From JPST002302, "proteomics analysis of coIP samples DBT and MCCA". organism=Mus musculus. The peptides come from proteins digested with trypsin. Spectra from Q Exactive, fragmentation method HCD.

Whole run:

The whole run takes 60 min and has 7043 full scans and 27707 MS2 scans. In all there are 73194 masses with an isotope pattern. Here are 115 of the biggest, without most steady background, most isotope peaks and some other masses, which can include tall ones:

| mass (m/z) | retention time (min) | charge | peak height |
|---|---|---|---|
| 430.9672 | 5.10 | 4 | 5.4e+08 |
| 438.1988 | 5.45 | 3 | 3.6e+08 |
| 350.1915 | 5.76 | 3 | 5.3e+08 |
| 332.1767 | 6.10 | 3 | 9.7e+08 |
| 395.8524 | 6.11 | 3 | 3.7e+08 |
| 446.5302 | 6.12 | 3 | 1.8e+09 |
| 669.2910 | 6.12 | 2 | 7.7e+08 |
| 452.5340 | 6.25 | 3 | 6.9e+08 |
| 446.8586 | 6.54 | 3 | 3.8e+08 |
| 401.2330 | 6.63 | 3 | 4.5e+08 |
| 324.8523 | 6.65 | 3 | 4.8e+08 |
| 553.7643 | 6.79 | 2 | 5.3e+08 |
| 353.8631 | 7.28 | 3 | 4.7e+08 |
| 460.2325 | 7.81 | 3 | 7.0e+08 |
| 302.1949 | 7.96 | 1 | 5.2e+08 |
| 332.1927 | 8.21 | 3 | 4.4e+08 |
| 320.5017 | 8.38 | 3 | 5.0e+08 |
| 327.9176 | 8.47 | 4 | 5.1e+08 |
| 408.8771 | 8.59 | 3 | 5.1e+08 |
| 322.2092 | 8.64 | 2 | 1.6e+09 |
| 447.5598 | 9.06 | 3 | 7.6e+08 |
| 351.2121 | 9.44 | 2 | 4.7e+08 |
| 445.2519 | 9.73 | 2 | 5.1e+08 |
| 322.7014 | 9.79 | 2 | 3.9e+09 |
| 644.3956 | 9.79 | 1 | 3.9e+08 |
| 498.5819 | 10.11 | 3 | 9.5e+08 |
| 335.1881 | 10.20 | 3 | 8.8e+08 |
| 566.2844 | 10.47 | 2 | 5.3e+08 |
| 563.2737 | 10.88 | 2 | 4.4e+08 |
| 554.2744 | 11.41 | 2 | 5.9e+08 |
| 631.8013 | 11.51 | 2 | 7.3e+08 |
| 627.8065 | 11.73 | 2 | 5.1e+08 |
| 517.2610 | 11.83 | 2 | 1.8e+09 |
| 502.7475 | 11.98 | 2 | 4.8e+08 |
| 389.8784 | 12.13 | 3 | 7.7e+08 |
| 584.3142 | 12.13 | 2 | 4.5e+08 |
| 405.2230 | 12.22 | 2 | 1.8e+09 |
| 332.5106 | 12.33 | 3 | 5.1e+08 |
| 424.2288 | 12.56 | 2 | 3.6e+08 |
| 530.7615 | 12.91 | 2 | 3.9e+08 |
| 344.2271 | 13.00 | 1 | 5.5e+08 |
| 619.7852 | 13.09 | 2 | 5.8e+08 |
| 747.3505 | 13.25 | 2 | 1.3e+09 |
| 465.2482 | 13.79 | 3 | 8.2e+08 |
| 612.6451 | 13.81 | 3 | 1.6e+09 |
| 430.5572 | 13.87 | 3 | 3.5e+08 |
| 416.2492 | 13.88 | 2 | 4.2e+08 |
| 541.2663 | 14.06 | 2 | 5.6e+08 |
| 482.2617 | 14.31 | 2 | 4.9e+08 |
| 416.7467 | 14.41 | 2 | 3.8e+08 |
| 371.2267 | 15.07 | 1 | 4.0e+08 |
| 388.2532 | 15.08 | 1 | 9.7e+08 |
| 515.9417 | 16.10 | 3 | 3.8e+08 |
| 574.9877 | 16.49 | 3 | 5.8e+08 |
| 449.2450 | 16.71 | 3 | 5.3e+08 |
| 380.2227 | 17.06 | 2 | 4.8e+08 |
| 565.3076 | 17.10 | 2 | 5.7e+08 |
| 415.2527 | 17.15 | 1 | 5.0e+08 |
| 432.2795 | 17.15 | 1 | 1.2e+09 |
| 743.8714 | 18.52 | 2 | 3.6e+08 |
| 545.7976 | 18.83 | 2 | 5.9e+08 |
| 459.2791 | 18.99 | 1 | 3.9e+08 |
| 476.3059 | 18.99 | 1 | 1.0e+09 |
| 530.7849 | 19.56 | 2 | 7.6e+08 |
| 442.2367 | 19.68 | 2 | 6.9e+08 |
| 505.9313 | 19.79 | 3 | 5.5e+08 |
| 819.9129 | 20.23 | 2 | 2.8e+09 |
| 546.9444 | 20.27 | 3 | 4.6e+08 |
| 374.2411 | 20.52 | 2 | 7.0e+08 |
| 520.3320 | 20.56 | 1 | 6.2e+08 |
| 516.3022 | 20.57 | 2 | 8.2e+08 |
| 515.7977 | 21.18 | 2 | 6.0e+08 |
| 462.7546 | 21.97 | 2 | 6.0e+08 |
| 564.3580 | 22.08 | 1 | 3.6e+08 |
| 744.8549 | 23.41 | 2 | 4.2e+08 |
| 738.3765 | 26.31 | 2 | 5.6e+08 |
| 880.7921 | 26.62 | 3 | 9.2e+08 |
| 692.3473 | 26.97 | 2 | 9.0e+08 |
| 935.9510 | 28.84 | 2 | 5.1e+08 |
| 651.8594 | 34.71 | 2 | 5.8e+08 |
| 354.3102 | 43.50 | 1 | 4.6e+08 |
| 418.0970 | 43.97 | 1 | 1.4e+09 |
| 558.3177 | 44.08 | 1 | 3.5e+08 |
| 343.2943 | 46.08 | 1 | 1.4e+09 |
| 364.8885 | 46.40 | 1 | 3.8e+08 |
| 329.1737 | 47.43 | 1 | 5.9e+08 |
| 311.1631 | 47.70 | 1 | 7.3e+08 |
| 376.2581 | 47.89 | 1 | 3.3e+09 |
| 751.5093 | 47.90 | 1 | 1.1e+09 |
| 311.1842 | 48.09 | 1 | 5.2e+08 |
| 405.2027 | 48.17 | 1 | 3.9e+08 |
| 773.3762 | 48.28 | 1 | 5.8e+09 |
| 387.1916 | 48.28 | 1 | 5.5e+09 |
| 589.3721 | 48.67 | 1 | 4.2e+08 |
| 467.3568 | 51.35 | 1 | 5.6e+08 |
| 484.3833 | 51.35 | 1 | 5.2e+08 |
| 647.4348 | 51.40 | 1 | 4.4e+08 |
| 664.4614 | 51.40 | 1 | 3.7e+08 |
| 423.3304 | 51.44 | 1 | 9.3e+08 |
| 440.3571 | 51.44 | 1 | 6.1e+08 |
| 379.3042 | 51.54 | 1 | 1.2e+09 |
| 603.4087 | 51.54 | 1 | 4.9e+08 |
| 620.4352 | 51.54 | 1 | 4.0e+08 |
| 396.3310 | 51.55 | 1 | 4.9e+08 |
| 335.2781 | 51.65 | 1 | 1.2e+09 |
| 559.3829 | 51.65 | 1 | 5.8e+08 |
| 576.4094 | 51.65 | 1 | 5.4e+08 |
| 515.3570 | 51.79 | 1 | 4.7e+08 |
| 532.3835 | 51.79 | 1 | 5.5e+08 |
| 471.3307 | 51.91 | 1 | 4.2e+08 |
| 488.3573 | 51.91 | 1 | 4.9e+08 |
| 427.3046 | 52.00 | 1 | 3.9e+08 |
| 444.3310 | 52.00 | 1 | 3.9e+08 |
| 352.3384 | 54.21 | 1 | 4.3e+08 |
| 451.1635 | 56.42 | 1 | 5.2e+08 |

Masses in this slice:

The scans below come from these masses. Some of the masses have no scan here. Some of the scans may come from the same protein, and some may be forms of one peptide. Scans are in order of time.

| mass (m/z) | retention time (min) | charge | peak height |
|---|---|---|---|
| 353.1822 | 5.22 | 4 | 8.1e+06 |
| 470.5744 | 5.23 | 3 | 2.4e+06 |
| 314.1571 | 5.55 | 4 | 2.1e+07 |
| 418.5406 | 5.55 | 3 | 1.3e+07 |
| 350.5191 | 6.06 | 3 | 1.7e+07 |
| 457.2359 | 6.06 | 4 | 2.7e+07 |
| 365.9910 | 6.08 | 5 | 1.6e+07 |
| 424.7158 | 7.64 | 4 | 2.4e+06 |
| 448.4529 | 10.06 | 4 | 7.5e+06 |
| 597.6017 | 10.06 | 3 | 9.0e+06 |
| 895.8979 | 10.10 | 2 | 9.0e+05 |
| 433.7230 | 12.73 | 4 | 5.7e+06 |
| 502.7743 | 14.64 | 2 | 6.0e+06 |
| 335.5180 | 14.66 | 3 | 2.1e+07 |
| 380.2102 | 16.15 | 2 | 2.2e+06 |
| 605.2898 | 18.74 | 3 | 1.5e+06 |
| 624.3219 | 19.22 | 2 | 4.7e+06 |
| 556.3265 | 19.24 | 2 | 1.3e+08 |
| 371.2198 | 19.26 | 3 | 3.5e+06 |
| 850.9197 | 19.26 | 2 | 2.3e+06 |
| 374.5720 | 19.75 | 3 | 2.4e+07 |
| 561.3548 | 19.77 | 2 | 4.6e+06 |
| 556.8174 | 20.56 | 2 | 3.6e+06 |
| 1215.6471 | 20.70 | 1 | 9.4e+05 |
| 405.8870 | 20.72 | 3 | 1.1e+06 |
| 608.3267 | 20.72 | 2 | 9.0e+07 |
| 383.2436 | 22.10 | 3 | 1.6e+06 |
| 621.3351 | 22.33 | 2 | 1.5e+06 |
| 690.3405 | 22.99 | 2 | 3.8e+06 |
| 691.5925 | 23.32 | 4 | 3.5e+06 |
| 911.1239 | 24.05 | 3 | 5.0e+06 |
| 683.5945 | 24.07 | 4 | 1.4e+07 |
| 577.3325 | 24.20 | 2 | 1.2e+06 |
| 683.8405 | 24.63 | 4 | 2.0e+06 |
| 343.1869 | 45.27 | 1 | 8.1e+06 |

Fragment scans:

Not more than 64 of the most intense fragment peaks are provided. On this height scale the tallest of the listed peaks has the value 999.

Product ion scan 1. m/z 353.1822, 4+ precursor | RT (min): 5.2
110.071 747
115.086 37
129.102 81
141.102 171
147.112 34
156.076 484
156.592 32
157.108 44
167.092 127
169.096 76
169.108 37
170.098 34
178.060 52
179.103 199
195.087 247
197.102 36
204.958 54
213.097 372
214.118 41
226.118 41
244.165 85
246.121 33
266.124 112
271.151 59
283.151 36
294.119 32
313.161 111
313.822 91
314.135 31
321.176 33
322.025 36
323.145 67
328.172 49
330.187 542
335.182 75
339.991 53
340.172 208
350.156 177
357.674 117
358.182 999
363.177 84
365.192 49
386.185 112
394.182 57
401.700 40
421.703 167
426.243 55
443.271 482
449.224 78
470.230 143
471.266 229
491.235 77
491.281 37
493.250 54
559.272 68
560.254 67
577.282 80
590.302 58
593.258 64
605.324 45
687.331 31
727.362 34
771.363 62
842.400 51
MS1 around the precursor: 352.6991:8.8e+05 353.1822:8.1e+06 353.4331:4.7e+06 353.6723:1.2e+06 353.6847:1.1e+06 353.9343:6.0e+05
Matches: {"RGGSLPAGHQVHGH": "99%"}
Fragment assignments: b4 358.182, immonium H 110.071, a4 330.187, y1 156.076, a5 443.271, y2 213.097, y2-H2O 195.087, b5 471.266, b4-H2O 340.172, y3 350.156, internal PA-CO 141.102, y8++ 421.703, y9++ 470.230, y6++ 357.674, y7++ 386.185, internal HQ 266.124, y9+++ 313.822, internal PAGH 363.177, y5 577.282, y4 449.224, internal PAGHQ 491.235, internal PA 169.096, internal GHQ 323.145, y5-NH3 560.254, y7 771.363, b3 271.151, b12-H2O++ 590.302, internal AGHQ 394.182, y8 842.400, internal HQV 365.192, internal PAG 226.118, b2-NH3 197.102

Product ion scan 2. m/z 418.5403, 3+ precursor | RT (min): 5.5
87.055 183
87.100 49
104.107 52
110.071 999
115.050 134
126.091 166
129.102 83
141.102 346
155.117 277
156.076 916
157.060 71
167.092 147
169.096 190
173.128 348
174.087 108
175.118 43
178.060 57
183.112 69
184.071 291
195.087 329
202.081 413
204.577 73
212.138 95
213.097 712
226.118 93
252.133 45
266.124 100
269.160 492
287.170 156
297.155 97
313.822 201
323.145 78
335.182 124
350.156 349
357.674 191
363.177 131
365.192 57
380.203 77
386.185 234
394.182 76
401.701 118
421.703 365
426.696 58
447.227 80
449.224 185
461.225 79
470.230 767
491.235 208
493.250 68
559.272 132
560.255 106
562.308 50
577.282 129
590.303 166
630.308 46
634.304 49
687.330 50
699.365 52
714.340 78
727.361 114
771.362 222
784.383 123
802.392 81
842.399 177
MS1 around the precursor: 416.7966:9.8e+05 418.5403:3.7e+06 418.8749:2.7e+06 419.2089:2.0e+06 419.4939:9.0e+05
Against scan 1, the neutral mass is about 156.10 Da lighter. The peaks in common include that scan's y4, y5, y6++, y7, y7++, y8, y8++ and y9++. Moved by the same mass: that scan's b3 to 115.050 (b2 here), b4 to 202.081 (b3 here).
Matches: {"GGSLPAGHQVHGH": "99%"}
Fragment assignments: immonium H 110.071, y1 156.076, y9++ 470.230, y2 213.097, b3 202.081, y8++ 421.703, y3 350.156, internal PA-CO 141.102, y2-H2O 195.087, b3-H2O 184.071, y7++ 386.185, y7 771.362, internal PAGHQ 491.235, y6++ 357.674, internal PA 169.096, y4 449.224, a2 87.055, y8 842.399, internal PAGHQV 590.303, b2 115.050, internal PAGH 363.177, y5 577.282, a3 174.087, y5-NH3 560.255, internal HQ 266.124, b4-H2O 297.155, internal PAG 226.118, internal GHQ 323.145, y6 714.340, internal AGHQ 394.182, internal HQV 365.192

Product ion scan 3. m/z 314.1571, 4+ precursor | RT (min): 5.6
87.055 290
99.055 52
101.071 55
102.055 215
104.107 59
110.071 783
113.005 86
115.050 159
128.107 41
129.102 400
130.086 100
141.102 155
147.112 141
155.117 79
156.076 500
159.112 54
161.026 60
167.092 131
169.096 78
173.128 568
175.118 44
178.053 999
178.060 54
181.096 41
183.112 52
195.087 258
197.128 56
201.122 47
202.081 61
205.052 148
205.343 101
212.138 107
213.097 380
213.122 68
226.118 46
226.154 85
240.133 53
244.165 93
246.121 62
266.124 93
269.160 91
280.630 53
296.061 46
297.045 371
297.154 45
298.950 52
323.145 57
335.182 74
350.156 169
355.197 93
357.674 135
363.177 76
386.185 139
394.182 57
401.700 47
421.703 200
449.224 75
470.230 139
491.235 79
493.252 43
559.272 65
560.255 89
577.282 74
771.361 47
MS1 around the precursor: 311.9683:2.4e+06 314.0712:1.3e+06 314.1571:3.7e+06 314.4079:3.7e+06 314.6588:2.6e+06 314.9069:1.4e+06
Same neutral mass as scan 2, in a different charge state and at about the same time. Recurring here: that scan's y3, y4, y5, y6++, y7, y7++, y8++ and y9++.
Matches: {"GGSLPAGHQVHGH": "99%"}
Fragment assignments: immonium H 110.071, y1 156.076, y2 213.097, a2 87.055, y2-H2O 195.087, y8++ 421.703, y3 350.156, b2 115.050, y7++ 386.185, y9++ 470.230, y6++ 357.674, internal AGH 266.124, internal GSLP 355.197, y5-NH3 560.255, internal PAGHQ 491.235, internal PAGH 363.177, y4 449.224, y5 577.282, b3 202.081, internal AGHQ 394.182, internal GHQ 323.145, immonium Q 101.071, y5-NH3++ 280.630, y7 771.361, internal PAG 226.118, b4-H2O 297.154

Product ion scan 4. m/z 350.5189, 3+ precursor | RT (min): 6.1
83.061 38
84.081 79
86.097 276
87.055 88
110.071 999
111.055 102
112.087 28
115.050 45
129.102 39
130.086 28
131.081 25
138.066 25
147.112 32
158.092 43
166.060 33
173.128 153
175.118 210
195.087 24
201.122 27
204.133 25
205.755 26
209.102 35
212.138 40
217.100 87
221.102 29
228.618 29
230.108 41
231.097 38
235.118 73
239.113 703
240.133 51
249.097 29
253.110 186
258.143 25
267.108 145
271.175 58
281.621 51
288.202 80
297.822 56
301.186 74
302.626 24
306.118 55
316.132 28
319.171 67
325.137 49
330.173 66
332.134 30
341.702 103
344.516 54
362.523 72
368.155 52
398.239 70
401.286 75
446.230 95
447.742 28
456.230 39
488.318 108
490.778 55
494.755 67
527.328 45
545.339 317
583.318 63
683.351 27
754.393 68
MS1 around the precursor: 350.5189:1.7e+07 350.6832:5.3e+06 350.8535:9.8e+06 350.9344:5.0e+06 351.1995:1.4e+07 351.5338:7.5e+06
Matches: {"HQ[Deamidated]THGSLLR": "99%"}
Fragment assignments: immonium H 110.071, a2 239.113, y5 545.339, immonium L/I 86.097, y1 175.118, b4++ 253.110, internal SL-CO 173.128, b2 267.108, y4 488.318, y6++ 341.702, y2 288.202, y3 401.286, y2-NH3 271.175, precursor-H2O+++ 344.516, b3 368.155, b5++ 281.621, internal GSL-H2O 240.133, b6++ 325.137, y5-H2O 527.328, y1-NH3 158.092, internal Q[Deamidated]T 231.097, b2-H2O 249.097, immonium R-NH3 112.087, b6-H2O++ 316.132, y8-H2O++ 447.742, internal SL 201.122, internal GSL 258.143, internal HG 195.087

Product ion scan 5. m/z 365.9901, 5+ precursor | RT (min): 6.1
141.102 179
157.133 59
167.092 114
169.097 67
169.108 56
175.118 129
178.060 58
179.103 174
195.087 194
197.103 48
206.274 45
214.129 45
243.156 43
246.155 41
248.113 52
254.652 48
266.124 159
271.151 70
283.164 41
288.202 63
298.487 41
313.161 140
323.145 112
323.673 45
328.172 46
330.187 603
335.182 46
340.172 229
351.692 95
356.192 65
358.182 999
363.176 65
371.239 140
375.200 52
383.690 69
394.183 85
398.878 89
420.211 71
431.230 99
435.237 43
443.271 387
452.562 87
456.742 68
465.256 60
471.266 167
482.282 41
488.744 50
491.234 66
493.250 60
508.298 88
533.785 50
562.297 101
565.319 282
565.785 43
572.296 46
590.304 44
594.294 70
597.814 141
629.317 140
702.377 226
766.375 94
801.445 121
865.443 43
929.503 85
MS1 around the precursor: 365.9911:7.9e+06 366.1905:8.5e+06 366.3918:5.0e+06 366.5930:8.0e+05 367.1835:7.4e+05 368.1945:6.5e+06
Against scan 1, the neutral mass is about 416.21 Da heavier. Shared peaks include scan 1's b3, b4 and b5. Moved by the same mass, divided by the ion's charge: that scan's y1 to 572.296 (y4 here), y2 to 629.317 (y5 here), y3 to 766.375 (y6 here), y4 to 865.443 (y7 here), y6++ to 565.785 (y9++ here).
Matches: {"RGGSLPAGHQVHGHM[Oxidation]LR": "90%"}
Fragment assignments: b4 358.182, a4 330.187, a5 443.271, y5-CH4SO 565.319, b4-H2O 340.172, y6-CH4SO 702.377, b5 471.266, internal AGH 266.124, y3-CH4SO 371.239, y5 629.317, y1 175.118, y7-CH4SO 801.445, internal GHQ 323.145, y10-CH4SO++ 562.297, y6-CH4SO++ 351.692, y6 766.375, y4-CH4SO 508.298, y12+++ 452.562, internal AGHQ 394.183, y8-CH4SO 929.503, y11+++ 420.211, y10++ 594.294, b3 271.151, y6++ 383.690, internal PAGHQ 491.234, internal PAGH 363.176, y2 288.202, y9-CH4SO++ 533.785, y8-NH3++ 488.744, b2-NH3 197.103, y4 572.296, b2 214.129, b12-H2O++ 590.304, y9++ 565.785, y3 435.237, a3 243.156, y7 865.443

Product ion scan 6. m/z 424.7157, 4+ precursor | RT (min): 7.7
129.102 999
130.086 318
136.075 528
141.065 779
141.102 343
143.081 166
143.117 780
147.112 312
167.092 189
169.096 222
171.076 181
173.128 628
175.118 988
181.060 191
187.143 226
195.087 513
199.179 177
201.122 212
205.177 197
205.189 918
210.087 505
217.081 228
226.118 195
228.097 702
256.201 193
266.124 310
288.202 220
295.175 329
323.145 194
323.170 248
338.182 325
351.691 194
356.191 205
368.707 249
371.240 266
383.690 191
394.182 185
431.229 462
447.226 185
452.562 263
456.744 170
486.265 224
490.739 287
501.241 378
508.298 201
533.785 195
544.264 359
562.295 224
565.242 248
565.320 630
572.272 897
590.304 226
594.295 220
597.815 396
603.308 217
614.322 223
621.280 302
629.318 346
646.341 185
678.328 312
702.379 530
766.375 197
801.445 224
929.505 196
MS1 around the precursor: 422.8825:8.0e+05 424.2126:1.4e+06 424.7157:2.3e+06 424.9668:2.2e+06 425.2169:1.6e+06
Compared with scan 5, the neutral mass is about 130.08 Da lighter. Shared peaks include scan 5's y1, y2, y5, y6, y6++, y10++ and y12+++. Moved by the same mass: that scan's b3 to 141.065 (b2 here), b4 to 228.097 (b3 here).
Matches: {"[Delta:H(2)C(2)]-GGSLPAGHQVHGHM[Oxidation]LR": "80%", "anything else": "20%"}
Fragment assignments: y1 175.118, b2 141.065, b3 228.097, y5-CH4SO 565.320, y6-CH4SO 702.379, b3-H2O 210.087, y5 629.318, internal AGH 266.124, y3-CH4SO 371.240, y12+++ 452.562, b4-H2O 323.170, internal PAGHQV 590.304, y7-CH4SO 801.445, y10-CH4SO++ 562.295, y10++ 594.295, y2 288.202, y4-CH4SO 508.298, y6 766.375, y8-CH4SO 929.505, internal PAG 226.118, internal GHQ 323.145, y6-CH4SO++ 351.691, y6++ 383.690, internal AGHQ 394.182

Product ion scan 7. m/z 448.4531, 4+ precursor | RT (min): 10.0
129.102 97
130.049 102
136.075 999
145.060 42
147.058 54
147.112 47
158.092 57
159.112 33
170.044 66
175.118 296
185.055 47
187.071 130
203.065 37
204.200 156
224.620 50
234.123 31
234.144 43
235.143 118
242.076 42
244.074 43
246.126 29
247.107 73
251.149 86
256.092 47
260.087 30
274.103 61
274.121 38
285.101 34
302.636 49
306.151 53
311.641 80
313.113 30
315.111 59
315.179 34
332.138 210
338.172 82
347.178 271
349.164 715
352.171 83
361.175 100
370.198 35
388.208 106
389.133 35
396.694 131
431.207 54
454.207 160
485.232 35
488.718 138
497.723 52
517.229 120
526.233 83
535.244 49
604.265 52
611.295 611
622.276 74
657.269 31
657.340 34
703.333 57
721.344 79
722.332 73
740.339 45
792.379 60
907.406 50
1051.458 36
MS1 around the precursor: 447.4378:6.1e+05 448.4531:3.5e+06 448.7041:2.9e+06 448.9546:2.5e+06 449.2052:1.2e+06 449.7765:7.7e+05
Matches: {"LHHM[Oxidation]SVADSGEYVC[Propionamide]R": "90%"}
Fragment assignments: immonium Y 136.075, y2 349.164, y4 611.295, y1 175.118, y2-NH3 332.138, b8++ 454.207, b9-H2O++ 488.718, b7++ 396.694, internal AD 187.071, b4-H2O 517.229, b3 388.208, b6++ 361.175, b2 251.149, b10++ 526.233, b6-H2O++ 352.171, b5++ 311.641, b6 721.344, b5 622.276, y5-H2O 722.332, internal ADS 274.103, b7 792.379, y1-NH3 158.092, b6-H2O 703.333, y3-NH3 431.207, y4++ 306.151, b5-H2O 604.265, b9++ 497.723, y3++ 224.620, b8 907.406, b5-H2O++ 302.636, b4 535.244, internal ADS-H2O 256.092, internal DS-H2O 185.055, y5 740.339, internal SG 145.060, internal DSG-H2O 242.076, internal VC[Propionamide] 274.121, internal DS 203.065, b10 1051.458, b3-H2O 370.198, internal HM[Oxidation] 285.101, b6-CH4SO 657.340, internal DSG 260.087, internal VC[Propionamide]-CO 246.126

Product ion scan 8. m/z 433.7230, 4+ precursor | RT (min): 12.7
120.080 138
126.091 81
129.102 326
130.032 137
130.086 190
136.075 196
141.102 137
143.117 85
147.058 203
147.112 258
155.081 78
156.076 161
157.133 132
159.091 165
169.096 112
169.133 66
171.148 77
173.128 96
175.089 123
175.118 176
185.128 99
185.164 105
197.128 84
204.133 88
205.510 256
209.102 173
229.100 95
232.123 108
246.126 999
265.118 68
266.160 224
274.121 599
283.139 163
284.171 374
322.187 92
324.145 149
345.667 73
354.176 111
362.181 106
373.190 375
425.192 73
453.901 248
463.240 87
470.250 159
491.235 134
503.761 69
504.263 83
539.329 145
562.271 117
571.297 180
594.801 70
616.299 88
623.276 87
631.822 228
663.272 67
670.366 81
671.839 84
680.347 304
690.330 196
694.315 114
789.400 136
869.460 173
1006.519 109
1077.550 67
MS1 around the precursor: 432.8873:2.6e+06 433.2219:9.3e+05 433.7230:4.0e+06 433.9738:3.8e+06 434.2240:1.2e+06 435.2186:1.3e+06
Matches: {"C[Propionamide]VVPGQAHAQVTWHK": "75%", "anything else": "25%"}
Fragment assignments: a2 246.126, b2 274.121, b3 373.190, y2 284.171, y1-H2O 129.102, y12++ 680.347, y1 147.112, y12+++ 453.901, b12++ 631.822, y2-H2O 266.160, a1 147.058, y1-NH3 130.086, y4 571.297, internal AH 209.102, y7 869.460, immonium W 159.091, internal PGQ 283.139, internal WH 324.145, internal PGQAH 491.235, internal PGQAHA 562.271, internal PGQA 354.176, y8 1006.519, internal VP 197.128, y12-NH3++ 671.839, y8++ M+1 504.263, y5 670.366, internal PG 155.081, internal TWH 425.192, y10-NH3++ 594.801, y8++ 503.761, y9 1077.550, internal VP-CO 169.133

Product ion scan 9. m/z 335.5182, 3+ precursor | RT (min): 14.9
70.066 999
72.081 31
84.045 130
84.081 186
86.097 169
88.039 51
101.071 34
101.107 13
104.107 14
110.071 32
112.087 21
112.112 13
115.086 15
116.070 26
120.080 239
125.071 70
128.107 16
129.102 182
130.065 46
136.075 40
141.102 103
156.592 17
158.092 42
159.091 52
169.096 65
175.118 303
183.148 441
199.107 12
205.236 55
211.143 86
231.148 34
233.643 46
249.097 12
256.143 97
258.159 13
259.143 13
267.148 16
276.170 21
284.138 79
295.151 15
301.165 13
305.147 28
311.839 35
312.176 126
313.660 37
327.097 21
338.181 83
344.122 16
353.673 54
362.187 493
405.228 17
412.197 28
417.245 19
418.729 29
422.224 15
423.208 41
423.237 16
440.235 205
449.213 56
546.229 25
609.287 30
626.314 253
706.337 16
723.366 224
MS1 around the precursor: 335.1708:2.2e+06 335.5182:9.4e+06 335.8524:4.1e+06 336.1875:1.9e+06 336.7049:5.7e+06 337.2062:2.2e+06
Matches: {"APLPWQHR": "99%"}
Fragment assignments: immonium P 70.066, y5++ 362.187, internal PL-CO 183.148, y1 175.118, y4 626.314, y5 723.366, y3 440.235, immonium L/I 86.097, immonium Q-NH3 84.045, y2 312.176, a2 141.102, internal PW-CO 256.143, internal PL 211.143, internal PW 284.138, b2 169.096, y5-NH3++ 353.673, immonium W 159.091, y1-NH3 158.092, y3-NH3 423.208, y4++ 313.660, y7+++ 311.839, immonium Q 101.071, immonium H 110.071, y4-NH3 609.287, y6++ 418.729, internal PWQ 412.197, y4-NH3++ 305.147, immonium R-NH3 112.087, y2++ 156.592, y5-NH3 706.337, y3-H2O 422.224, y2-NH3 295.151

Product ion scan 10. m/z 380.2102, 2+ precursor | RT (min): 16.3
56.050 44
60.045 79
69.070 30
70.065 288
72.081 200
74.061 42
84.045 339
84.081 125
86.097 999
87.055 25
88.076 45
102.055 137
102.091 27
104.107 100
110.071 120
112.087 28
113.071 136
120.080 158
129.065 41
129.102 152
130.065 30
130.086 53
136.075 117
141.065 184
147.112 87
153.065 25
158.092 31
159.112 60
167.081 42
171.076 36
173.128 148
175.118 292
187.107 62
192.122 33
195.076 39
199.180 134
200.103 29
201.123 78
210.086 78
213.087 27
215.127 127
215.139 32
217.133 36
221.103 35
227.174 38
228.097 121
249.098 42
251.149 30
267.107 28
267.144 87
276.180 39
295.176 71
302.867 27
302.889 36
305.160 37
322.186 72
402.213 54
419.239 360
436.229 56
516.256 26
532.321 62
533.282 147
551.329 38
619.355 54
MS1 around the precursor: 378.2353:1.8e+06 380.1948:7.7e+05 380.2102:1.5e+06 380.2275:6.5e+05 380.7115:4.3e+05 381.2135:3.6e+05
Matches: {"[Delta:H(2)C(2)]-GGSLPFR": "85%", "anything else": "15%"}
Fragment assignments: immonium L/I 86.097, y3 419.239, b1 84.045, y1 175.118, immonium P 70.065, b2 141.065, immonium F 120.080, internal SL-CO 173.128, a2 113.071, b3 228.097, immonium S 60.045, internal SL 201.123, b3-H2O 210.086, y2 322.186, y4 532.321, y3-NH3 402.213, y5 619.355, a1 56.050, y2-NH3 305.160, y1-NH3 158.092, a3 200.103, immonium R-NH3 112.087

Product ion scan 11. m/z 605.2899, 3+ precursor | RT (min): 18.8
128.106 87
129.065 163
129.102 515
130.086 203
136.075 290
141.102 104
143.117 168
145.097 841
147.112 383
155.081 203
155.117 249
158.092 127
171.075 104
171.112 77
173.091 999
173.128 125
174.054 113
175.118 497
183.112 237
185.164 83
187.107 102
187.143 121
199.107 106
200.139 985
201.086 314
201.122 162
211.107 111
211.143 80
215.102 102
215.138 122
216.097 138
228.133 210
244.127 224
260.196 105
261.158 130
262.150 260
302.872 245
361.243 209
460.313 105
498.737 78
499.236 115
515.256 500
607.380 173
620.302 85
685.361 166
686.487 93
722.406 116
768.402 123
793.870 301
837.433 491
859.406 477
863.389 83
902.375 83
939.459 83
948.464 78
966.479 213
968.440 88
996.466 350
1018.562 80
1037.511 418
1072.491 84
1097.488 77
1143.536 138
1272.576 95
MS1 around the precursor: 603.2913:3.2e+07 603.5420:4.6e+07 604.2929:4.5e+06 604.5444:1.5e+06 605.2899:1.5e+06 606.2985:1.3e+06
Matches: {"NIGASVEFHC[Propionamide]AVPNER": "75%", "anything else": "25%"}
Fragment assignments: a2 200.139, y4 515.256, y1 175.118, y7 859.406, y8 996.466, y14++ 793.870, b2 228.133, y6 685.361, y9 1143.536, internal GAS 216.097, y1-NH3 158.092, b2-NH3 211.107, y10 1272.576, y8++ 498.737

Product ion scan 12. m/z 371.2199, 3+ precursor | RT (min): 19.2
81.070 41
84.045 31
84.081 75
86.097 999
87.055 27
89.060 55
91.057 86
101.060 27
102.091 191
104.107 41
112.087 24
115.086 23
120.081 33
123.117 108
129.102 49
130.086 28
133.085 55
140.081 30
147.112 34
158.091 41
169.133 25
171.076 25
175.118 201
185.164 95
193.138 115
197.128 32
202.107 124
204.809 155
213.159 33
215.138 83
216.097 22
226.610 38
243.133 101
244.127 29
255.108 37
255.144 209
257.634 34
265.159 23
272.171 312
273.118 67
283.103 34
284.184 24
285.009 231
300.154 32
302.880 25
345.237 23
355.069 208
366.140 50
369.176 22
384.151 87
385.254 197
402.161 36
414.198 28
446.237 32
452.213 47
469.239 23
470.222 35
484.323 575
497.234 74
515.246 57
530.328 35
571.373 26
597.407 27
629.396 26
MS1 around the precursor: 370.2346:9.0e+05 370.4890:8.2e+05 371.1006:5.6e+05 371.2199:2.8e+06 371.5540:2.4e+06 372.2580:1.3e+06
Matches: {"IEGNTLVIPR": "99%"}
Fragment assignments: immonium L/I 86.097, y4 484.323, y2 272.171, y2-NH3 255.144, y1 175.118, y3 385.254, b2 243.133, internal LV-CO 185.164, a2 215.138, b5-H2O 497.234, internal GNT 273.118, b5 515.246, y1-NH3 158.091, internal GNT-H2O 255.108, internal EGNT 402.161, internal LV 213.159, b3 300.154, immonium E-H2O 84.045, b4 414.198, immonium N 87.055, y5 597.407, immonium R-NH3 112.087, internal NT 216.097

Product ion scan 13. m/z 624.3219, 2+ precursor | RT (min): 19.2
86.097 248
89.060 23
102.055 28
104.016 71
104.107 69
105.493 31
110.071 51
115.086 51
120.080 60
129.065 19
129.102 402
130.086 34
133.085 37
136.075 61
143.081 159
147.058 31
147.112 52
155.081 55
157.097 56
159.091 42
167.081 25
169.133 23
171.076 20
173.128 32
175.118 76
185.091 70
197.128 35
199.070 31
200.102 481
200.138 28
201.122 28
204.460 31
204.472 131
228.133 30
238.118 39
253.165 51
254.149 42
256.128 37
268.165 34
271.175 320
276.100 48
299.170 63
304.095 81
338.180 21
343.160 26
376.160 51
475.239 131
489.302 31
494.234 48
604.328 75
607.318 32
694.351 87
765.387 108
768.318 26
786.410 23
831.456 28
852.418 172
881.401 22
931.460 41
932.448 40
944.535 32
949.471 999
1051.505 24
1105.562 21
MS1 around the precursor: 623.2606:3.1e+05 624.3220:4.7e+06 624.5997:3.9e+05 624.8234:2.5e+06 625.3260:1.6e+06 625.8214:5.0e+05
Matches: {"AAGVPSASITW[Dioxidation]R": "90%"}
Fragment assignments: y8 949.471, b3 200.102, internal GV-CO 129.102, a4 271.175, immonium L/I 86.097, y7 852.418, b2 143.081, y8++ 475.239, y6 765.387, y5 694.351, y1 175.118, internal PS 185.091, b4 299.170, internal GV 157.097, a2 115.086, y2-NH3 376.160, y3 494.234, immonium W 159.091, internal GVP 254.149, y8-H2O 931.460, y8-NH3 932.448, internal PSA-H2O 238.118, internal PSA 256.128, internal VP 197.128, internal SI-CO 173.128, y4 607.318, internal AGV 228.133, internal SI 201.122, internal PSAS 343.160, internal PS-H2O 167.081, internal VP-CO 169.133, y10 1105.562, internal AG 129.065

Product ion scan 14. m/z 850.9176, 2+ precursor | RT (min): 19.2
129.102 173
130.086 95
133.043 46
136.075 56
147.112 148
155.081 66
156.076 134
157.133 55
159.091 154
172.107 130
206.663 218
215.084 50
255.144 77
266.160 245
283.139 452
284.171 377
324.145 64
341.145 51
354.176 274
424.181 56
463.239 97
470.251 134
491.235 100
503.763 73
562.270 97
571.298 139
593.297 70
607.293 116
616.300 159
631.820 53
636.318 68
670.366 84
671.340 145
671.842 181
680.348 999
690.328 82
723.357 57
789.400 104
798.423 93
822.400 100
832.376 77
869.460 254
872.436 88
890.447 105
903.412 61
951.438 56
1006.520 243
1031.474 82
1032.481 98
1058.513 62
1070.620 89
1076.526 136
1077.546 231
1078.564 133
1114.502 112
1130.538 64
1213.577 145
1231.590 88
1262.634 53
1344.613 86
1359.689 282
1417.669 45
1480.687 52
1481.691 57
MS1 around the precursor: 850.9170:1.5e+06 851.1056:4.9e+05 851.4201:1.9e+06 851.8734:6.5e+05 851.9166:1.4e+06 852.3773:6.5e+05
Matches: {"C[Pyro-carbamidomethyl]VVPGQAHAQVTWHK": "70%", "anything else": "30%"}
Fragment assignments: y12++ 680.348, internal PGQ 283.139, y2 284.171, y12 1359.689, internal PGQA 354.176, y7 869.460, y2-H2O 266.160, y8 1006.520, y12-H2O++ M+1 671.842, y1-H2O 129.102, b12++ 616.300, immonium W 159.091, y1 147.112, b12-H2O 1213.577, y12-H2O++ 671.340, y4 571.298, y3 470.251, b12-H2O++ 607.293, internal PGQAH 491.235, b10 M+1 1032.481, internal PGQAHA 562.270, y1-NH3 130.086, y6 798.423, b12 1231.590, y5 670.366, b10 1031.474, b8 832.376, y8++ 503.763, internal PG 155.081, internal WH 324.145, b11 1130.538, b9 903.412, y11++ 631.820, y11 1262.634, a2 215.084, b13 1417.669

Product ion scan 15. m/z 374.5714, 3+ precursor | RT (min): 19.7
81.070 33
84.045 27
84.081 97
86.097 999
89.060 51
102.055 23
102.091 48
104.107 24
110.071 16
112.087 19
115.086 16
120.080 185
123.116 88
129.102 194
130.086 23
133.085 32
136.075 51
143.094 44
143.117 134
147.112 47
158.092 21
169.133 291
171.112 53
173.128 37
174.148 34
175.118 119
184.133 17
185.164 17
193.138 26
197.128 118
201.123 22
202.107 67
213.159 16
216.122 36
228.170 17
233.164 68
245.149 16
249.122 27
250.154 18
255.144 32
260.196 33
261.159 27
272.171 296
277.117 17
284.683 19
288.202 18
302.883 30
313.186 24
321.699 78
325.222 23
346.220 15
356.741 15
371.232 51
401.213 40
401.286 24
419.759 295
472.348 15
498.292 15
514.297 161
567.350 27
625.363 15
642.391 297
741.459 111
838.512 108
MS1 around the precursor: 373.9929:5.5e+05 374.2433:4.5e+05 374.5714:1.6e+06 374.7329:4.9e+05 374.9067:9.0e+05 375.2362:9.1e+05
Matches: {"LGIPVKLEPR": "99%"}
Fragment assignments: immonium L/I 86.097, y5 642.391, y2 272.171, y7++ 419.759, internal PV-CO 169.133, y4 514.297, a2 143.117, y1 175.118, internal PV 197.128, y6 741.459, y7 838.512, immonium K-NH3 84.081, y5++ 321.699, b2 171.112, y6++ 371.232, y3 401.213, y2-NH3 255.144, internal PVKLE 567.350, immonium E-H2O 84.045, y5-NH3++ 313.186, internal PVK 325.222, immonium E 102.055, y1-NH3 158.092, immonium R-NH3 112.087, internal VK 228.170, y5-NH3 625.363

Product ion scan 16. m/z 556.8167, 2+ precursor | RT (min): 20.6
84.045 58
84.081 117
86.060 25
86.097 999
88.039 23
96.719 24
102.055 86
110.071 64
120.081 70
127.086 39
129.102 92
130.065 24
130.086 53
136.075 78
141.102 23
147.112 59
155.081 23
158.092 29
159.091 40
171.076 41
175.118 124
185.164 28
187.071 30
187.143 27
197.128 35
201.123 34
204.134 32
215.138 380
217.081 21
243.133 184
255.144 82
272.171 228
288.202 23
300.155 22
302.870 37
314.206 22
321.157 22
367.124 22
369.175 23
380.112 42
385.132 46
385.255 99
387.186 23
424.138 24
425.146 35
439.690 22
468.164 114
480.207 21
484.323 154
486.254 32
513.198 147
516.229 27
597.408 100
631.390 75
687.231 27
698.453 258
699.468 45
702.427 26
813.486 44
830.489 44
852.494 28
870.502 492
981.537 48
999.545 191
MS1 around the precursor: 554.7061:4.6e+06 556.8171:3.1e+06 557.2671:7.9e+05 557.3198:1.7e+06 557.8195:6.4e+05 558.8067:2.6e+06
Against scan 12, the neutral mass is about 0.98 Da heavier. The peaks in common include that scan's b2, b3, y1, y2, y3, y4 and y5. Moved by the same mass: scan 12's b5 to 516.229.
Matches: {"IEGN[Deamidated]TLVIPR": "99%"}
Fragment assignments: immonium L/I 86.097, y8 870.502, a2 215.138, y6 698.453, y2 272.171, y9 999.545, b2 243.133, y4 484.323, y1 175.118, y5 597.408, y3 385.255, immonium E 102.055, y2-NH3 255.144, immonium E-H2O 84.045, y9-H2O 981.537, y7 813.486, internal EG 187.071, y1-NH3 158.092, y8-H2O 852.494, b5 516.229, internal GN[Deamidated]TL 387.186, b3 300.155, internal TLV 314.206, internal N[Deamidated]T 217.081

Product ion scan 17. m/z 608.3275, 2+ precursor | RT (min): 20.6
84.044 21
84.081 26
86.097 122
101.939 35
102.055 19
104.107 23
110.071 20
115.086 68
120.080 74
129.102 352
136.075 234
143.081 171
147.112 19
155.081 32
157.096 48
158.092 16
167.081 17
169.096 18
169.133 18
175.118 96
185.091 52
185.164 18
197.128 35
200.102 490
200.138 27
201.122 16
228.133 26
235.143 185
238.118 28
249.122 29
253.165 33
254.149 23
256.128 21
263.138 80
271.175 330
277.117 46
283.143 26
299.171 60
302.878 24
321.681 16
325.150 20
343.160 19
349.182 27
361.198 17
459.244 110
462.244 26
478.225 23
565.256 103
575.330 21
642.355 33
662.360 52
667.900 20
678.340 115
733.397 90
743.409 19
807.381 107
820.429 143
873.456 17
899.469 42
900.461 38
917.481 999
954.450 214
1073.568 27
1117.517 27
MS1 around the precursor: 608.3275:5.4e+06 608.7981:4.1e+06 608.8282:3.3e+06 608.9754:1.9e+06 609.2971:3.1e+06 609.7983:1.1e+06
Relative to scan 13, this peptide measures about 31.99 Da lighter. Shared peaks include scan 13's b2, b3, b4 and y1. Moved by the same mass: that scan's y3 to 462.244, y4 to 575.330, y5 to 662.360, y6 to 733.397, y7 to 820.429.
Matches: {"AAGVPSASITWR": "99%"}
Fragment assignments: y8 917.481, b3 200.102, internal GV-CO 129.102, a4 271.175, b2 143.081, y7 820.429, immonium L/I 86.097, y8++ 459.244, y1 175.118, y6 733.397, a2 115.086, b4 299.171, y5 662.360, internal PS 185.091, internal GV 157.096, y8-H2O 899.469, y8-NH3 900.461, internal VP 197.128, internal PSA-H2O 238.118, y10 1073.568, internal AGV 228.133, y3 462.244, internal GVP 254.149, y4 575.330, internal PSA 256.128, internal PSAS 343.160, internal VP-CO 169.133, internal PS-H2O 167.081, y2 361.198, internal SI 201.122, y1-NH3 158.092

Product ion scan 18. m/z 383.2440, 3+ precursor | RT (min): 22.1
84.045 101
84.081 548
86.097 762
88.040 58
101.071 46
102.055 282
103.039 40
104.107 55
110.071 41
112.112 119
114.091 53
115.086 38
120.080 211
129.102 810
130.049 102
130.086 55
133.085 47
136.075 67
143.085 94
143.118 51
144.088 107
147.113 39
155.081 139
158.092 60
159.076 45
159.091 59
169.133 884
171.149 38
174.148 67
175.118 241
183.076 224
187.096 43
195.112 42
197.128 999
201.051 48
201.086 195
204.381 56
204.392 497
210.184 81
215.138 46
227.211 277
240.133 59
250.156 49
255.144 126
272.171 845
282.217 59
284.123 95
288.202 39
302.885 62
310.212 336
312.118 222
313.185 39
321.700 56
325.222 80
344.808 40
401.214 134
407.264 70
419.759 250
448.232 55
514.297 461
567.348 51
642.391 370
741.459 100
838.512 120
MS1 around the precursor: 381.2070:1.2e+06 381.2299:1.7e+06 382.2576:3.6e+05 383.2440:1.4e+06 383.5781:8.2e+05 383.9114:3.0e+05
Compared with scan 15, the neutral mass is about 26.02 Da heavier. Recurring here: that scan's y2, y3, y4, y5, y5++, y6, y7 and y7++. Moved by the same mass: scan 15's b2 to 197.128.
Matches: {"[Delta:H(2)C(2)]-LGIPVKLEPR": "85%", "anything else": "15%"}
Fragment assignments: b2 197.128, a2 169.133, y2 272.171, immonium L/I 86.097, immonium K-NH3 84.081, y4 514.297, y5 642.391, b3 310.212, immonium E 102.055, y7++ 419.759, y1 175.118, y3 401.214, y2-NH3 255.144, y7 838.512, a1 112.112, immonium E-H2O 84.045, y6 741.459, internal PVK 325.222, b4 407.264, y1-NH3 158.092, a3 282.217, y5++ 321.700, internal PVKLE 567.348, y5-NH3++ 313.185

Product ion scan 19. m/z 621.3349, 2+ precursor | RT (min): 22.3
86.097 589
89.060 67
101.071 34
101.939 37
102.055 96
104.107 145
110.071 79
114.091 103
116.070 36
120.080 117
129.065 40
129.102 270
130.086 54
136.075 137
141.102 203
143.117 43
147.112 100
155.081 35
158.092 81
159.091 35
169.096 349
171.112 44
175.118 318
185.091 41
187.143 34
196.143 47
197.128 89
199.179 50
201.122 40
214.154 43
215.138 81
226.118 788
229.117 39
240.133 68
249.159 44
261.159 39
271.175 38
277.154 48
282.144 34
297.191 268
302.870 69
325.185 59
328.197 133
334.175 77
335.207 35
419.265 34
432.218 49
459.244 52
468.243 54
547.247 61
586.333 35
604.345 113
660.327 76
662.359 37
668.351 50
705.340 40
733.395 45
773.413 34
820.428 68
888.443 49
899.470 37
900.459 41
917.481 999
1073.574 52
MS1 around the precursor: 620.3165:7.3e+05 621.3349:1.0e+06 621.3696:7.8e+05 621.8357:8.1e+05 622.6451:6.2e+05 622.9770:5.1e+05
Relative to scan 17, the neutral mass is about 26.01 Da heavier. Shared peaks include that scan's y1, y5, y6, y7, y8, y8++ and y10. Shifted by that mass: that scan's b2 to 169.096, b3 to 226.118, b4 to 325.185.
Matches: {"[Delta:H(2)C(2)]-AAGVPSASITWR": "85%", "anything else": "15%"}
Fragment assignments: y8 917.481, b3 226.118, immonium L/I 86.097, b2 169.096, y1 175.118, a4 297.191, a2 141.102, internal VP 197.128, internal IT 215.138, y1-NH3 158.092, y7 820.428, b4 325.185, y10 1073.574, y8++ 459.244, y6 733.395, internal PS 185.091, y8-NH3 900.459, internal SI 201.122, internal AG 129.065, y8-H2O 899.470, y5 662.359, immonium W 159.091, internal IT-CO 187.143, internal AG-CO 101.071

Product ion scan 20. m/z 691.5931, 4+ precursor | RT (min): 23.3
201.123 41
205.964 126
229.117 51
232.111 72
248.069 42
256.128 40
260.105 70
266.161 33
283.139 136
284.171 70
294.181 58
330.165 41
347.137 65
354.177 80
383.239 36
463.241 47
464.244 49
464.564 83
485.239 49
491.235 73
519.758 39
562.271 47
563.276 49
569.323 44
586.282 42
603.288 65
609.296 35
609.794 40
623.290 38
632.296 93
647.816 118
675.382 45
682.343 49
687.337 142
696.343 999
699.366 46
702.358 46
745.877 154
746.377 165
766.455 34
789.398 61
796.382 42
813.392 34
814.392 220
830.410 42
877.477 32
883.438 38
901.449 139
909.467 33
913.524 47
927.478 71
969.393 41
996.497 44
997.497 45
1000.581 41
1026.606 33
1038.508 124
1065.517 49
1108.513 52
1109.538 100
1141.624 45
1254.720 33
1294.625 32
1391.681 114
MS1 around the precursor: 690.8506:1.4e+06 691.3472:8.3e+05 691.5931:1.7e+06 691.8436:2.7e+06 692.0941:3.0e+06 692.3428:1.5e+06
Matches: {"VAEGQTLDLSC[Carbamidomethyl]VVPGQAHAQVTW[Dioxidation]HK": "85%", "anything else": "15%"}
Fragment assignments: y12++ 696.343, b8 814.392, y13++ M+1 746.377, y13++ 745.877, precursor-NH3++++ 687.337, y7 901.449, internal PGQ 283.139, y8 1038.508, y11++ 647.816, y12 1391.681, y9 1109.538, y12+++ 464.564, internal PGQA 354.177, internal PGQAH 491.235, internal C[Carbamidomethyl]V-CO 232.111, b9 927.478, internal C[Carbamidomethyl]V 260.105, y2 284.171, y4 603.288, internal SC[Carbamidomethyl]V 347.137, internal LD 229.117, b5 485.239, b7-NH3 682.343, internal PGQAHA 562.271, b7 699.366, y5 702.358, b10-H2O M+1 997.497, b10-H2O 996.497, b6 586.282, internal SC[Carbamidomethyl] 248.069, b8-H2O 796.382, y6 830.410, internal LS 201.123, internal TLD 330.165, y8++ 519.758, y7-H2O 883.438, y6-NH3 813.392, y2-H2O 266.161, b9-H2O 909.467, y11 1294.625

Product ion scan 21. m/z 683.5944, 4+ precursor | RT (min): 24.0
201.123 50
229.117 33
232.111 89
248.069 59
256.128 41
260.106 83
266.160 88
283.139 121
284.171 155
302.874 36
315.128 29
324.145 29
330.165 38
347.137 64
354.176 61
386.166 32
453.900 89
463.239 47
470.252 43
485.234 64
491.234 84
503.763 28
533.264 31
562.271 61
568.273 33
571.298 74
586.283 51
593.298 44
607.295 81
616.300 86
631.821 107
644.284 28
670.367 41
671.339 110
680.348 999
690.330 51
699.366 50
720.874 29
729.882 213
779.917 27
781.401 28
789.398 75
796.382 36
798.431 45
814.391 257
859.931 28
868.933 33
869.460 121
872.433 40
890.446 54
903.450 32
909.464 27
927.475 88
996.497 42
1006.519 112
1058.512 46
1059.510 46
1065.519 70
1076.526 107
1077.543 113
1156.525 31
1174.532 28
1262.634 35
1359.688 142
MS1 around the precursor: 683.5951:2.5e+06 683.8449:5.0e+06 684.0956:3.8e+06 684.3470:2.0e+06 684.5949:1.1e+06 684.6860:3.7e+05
Compared with scan 20, this peptide measures about 31.99 Da lighter. Recurring here: scan 20's b5, b6, b7, b8, b9 and y2. Shifted by that mass: that scan's y4 to 571.298, y5 to 670.367, y6 to 798.431, y7 to 869.460, y8 to 1006.519.
Matches: {"VAEGQTLDLSC[Carbamidomethyl]VVPGQAHAQVTWHK": "99%"}
Fragment assignments: y12++ 680.348, b8 814.391, y13++ 729.882, y2 284.171, y12 1359.688, internal PGQ 283.139, y7 869.460, y8 1006.519, y12-H2O++ 671.339, y11++ 631.821, y12+++ 453.900, internal C[Carbamidomethyl]V-CO 232.111, b9 927.475, y2-H2O 266.160, internal PGQAH 491.234, internal C[Carbamidomethyl]V 260.106, y4 571.298, b5 485.234, internal SC[Carbamidomethyl]V 347.137, internal PGQAHA 562.271, internal PGQA 354.176, internal SC[Carbamidomethyl] 248.069, b6 586.283, internal LS 201.123, b7 699.366, y6 798.431, y3 470.252, b10-H2O 996.497, y5 670.367, internal TLD 330.165, b8-H2O 796.382, y11 1262.634, internal LD 229.117, b6-H2O 568.273, internal AEGQ 386.166, b11-H2O 1156.525, y13-H2O++ 720.874, internal EGQ 315.128, internal WH 324.145, b11 1174.532, y6-NH3 781.401, y8++ 503.763, b9-H2O 909.464

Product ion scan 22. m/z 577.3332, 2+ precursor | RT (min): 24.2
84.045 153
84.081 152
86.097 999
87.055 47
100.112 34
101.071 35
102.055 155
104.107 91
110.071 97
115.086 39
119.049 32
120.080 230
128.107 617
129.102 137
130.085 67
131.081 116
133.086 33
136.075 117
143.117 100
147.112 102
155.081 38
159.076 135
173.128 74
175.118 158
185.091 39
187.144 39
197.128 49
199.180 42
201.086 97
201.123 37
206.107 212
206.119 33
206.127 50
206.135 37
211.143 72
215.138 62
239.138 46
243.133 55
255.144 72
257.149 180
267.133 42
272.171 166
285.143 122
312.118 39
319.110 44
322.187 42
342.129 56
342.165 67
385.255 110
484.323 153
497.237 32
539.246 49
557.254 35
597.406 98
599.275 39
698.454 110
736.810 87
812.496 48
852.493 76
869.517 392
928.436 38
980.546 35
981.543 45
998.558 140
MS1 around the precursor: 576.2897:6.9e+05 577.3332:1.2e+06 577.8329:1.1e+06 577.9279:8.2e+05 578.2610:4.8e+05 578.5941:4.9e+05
Relative to scan 12, the neutral mass is about 42.01 Da heavier. Recurring here: that scan's y1, y2, y3, y4 and y5. Shifted by that mass: that scan's b2 to 285.143, b3 to 342.165, b5 to 557.254.
Matches: {"[Acetyl]-IEGNTLVIPR": "75%", "anything else": "25%"}
Fragment assignments: immonium L/I 86.097, a1 128.107, y8 869.517, a2 257.149, y2 272.171, y1 175.118, immonium E 102.055, immonium E-H2O 84.045, y4 484.323, y9 998.558, b2 285.143, y6 698.454, y3 385.255, y5 597.406, y8-NH3 852.493, internal IP 211.143, y2-NH3 255.144, b3 342.165, internal TL 215.138, b5-H2O 539.246, internal TL-H2O 197.128, y7 812.496, immonium N 87.055, b2-H2O 267.133, internal TL-CO 187.144, y9-H2O 980.546, b5 557.254

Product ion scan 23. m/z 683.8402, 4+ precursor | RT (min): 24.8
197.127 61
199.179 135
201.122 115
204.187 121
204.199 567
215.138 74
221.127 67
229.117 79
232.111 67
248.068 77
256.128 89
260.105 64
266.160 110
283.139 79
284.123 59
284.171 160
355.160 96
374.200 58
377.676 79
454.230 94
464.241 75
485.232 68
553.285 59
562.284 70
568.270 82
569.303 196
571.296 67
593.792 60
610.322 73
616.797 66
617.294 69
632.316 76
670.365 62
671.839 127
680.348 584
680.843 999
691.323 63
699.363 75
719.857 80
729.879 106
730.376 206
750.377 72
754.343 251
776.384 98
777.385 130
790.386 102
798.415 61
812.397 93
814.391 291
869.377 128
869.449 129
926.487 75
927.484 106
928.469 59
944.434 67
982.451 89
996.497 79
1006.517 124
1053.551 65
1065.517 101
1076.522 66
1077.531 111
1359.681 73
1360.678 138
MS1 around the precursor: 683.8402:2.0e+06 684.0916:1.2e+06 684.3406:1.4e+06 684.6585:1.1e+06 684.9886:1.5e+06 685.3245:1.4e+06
Against scan 21, the neutral mass is about 0.98 Da heavier. The peaks in common include scan 21's b8, b9, y2, y4, y5, y6, y7 and y8. Moved by the same mass, divided by the ion's charge: scan 21's y11++ to 632.316, y12 to 1360.678, y12++ to 680.843, y12+++ to 454.230, y13++ to 730.376.
Matches: {"VAEGQTLDLSC[Carbamidomethyl]VVPGQ[Deamidated]AHAQVTWHK": "95%"}
Fragment assignments: y12++ 680.843, b8 814.391, y13++ 730.376, y2 284.171, y12 1360.678, y7 869.449, y12-H2O++ 671.839, y8 1006.517, y2-H2O 266.160, b9 927.484, y19-NH3++ 1065.517, internal PGQ[Deamidated]A 355.160, y12+++ 454.230, b6-H2O 568.270, b10-H2O 996.497, y11++ 632.316, b7 699.363, b5 485.232, y4 571.296, y5 670.365, y6 798.415, y4-H2O 553.285, internal PGQ[Deamidated] 284.123

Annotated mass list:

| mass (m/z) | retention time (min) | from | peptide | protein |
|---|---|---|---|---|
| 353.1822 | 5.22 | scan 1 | RGGSLPAGHQVHGH | Hspg2 |
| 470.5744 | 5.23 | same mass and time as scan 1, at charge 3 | RGGSLPAGHQVHGH | Hspg2 |
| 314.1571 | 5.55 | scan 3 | GGSLPAGHQVHGH | Hspg2 |
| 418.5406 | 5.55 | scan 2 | GGSLPAGHQVHGH | Hspg2 |
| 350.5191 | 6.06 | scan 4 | HQ[Deamidated]THGSLLR | Hspg2 |
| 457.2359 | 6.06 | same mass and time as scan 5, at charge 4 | RGGSLPAGHQVHGHM[Oxidation]LR | Hspg2 |
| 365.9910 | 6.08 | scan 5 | RGGSLPAGHQVHGHM[Oxidation]LR | Hspg2 |
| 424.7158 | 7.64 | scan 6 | [Delta:H(2)C(2)]-GGSLPAGHQVHGHM[Oxidation]LR (uncertain) | Hspg2, if the peptide is right |
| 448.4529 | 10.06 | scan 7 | LHHM[Oxidation]SVADSGEYVC[Propionamide]R | Hspg2 |
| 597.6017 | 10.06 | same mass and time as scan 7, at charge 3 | LHHM[Oxidation]SVADSGEYVC[Propionamide]R | Hspg2 |
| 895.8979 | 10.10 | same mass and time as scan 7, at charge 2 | LHHM[Oxidation]SVADSGEYVC[Propionamide]R | Hspg2 |
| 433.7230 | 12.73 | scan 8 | C[Propionamide]VVPGQAHAQVTWHK (uncertain) | Hspg2, if the peptide is right |
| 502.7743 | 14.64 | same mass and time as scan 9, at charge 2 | APLPWQHR | Hspg2 |
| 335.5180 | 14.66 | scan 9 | APLPWQHR | Hspg2 |
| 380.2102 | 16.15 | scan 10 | [Delta:H(2)C(2)]-GGSLPFR | Hspg2 |
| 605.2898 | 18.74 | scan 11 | NIGASVEFHC[Propionamide]AVPNER (uncertain) | Hspg2, if the peptide is right |
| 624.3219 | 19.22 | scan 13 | AAGVPSASITW[Dioxidation]R | Hspg2 |
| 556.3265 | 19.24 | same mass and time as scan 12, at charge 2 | IEGNTLVIPR | Hspg2 |
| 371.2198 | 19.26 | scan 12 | IEGNTLVIPR | Hspg2 |
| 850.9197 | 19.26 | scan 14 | C[Pyro-carbamidomethyl]VVPGQAHAQVTWHK (uncertain) | Hspg2, if the peptide is right |
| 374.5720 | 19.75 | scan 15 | LGIPVKLEPR | Hspg2 |
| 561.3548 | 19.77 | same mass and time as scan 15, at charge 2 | LGIPVKLEPR | Hspg2 |
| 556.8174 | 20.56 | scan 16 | IEGN[Deamidated]TLVIPR | Hspg2 |
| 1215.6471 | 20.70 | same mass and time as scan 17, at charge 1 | AAGVPSASITWR | Hspg2 |
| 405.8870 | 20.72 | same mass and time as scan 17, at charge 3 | AAGVPSASITWR | Hspg2 |
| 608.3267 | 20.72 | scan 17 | AAGVPSASITWR | Hspg2 |
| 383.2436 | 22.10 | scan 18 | [Delta:H(2)C(2)]-LGIPVKLEPR | Hspg2 |
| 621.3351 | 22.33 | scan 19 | [Delta:H(2)C(2)]-AAGVPSASITWR | Hspg2 |
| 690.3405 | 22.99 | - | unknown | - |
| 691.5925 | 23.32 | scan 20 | VAEGQTLDLSC[Carbamidomethyl]VVPGQAHAQVTW[Dioxidation]HK | Hspg2 |
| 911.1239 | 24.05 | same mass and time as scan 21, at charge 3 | VAEGQTLDLSC[Carbamidomethyl]VVPGQAHAQVTWHK | Hspg2 |
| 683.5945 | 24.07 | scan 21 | VAEGQTLDLSC[Carbamidomethyl]VVPGQAHAQVTWHK | Hspg2 |
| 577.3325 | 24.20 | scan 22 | [Acetyl]-IEGNTLVIPR (uncertain) | Hspg2, if the peptide is right |
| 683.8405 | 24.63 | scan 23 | VAEGQTLDLSC[Carbamidomethyl]VVPGQ[Deamidated]AHAQVTWHK | Hspg2 |
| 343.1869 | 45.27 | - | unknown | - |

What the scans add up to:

- Scans 1, 2, 3, 4, 5, 7, 9, 10, 12, 13, 15, 16, 17, 18, 19, 20, 21 and 23: 11 peptides of Basement membrane-specific heparan sulfate proteoglycan core protein (Hspg2, Q05793). These scans cover residues 1978-1989, 1992-1998, 2008-2022, 2160-2201, 2291-2299, 2471-2480 and 2571-2588 of its 3707 residues. Scans 6, 8, 11, 14 and 22 may belong here too.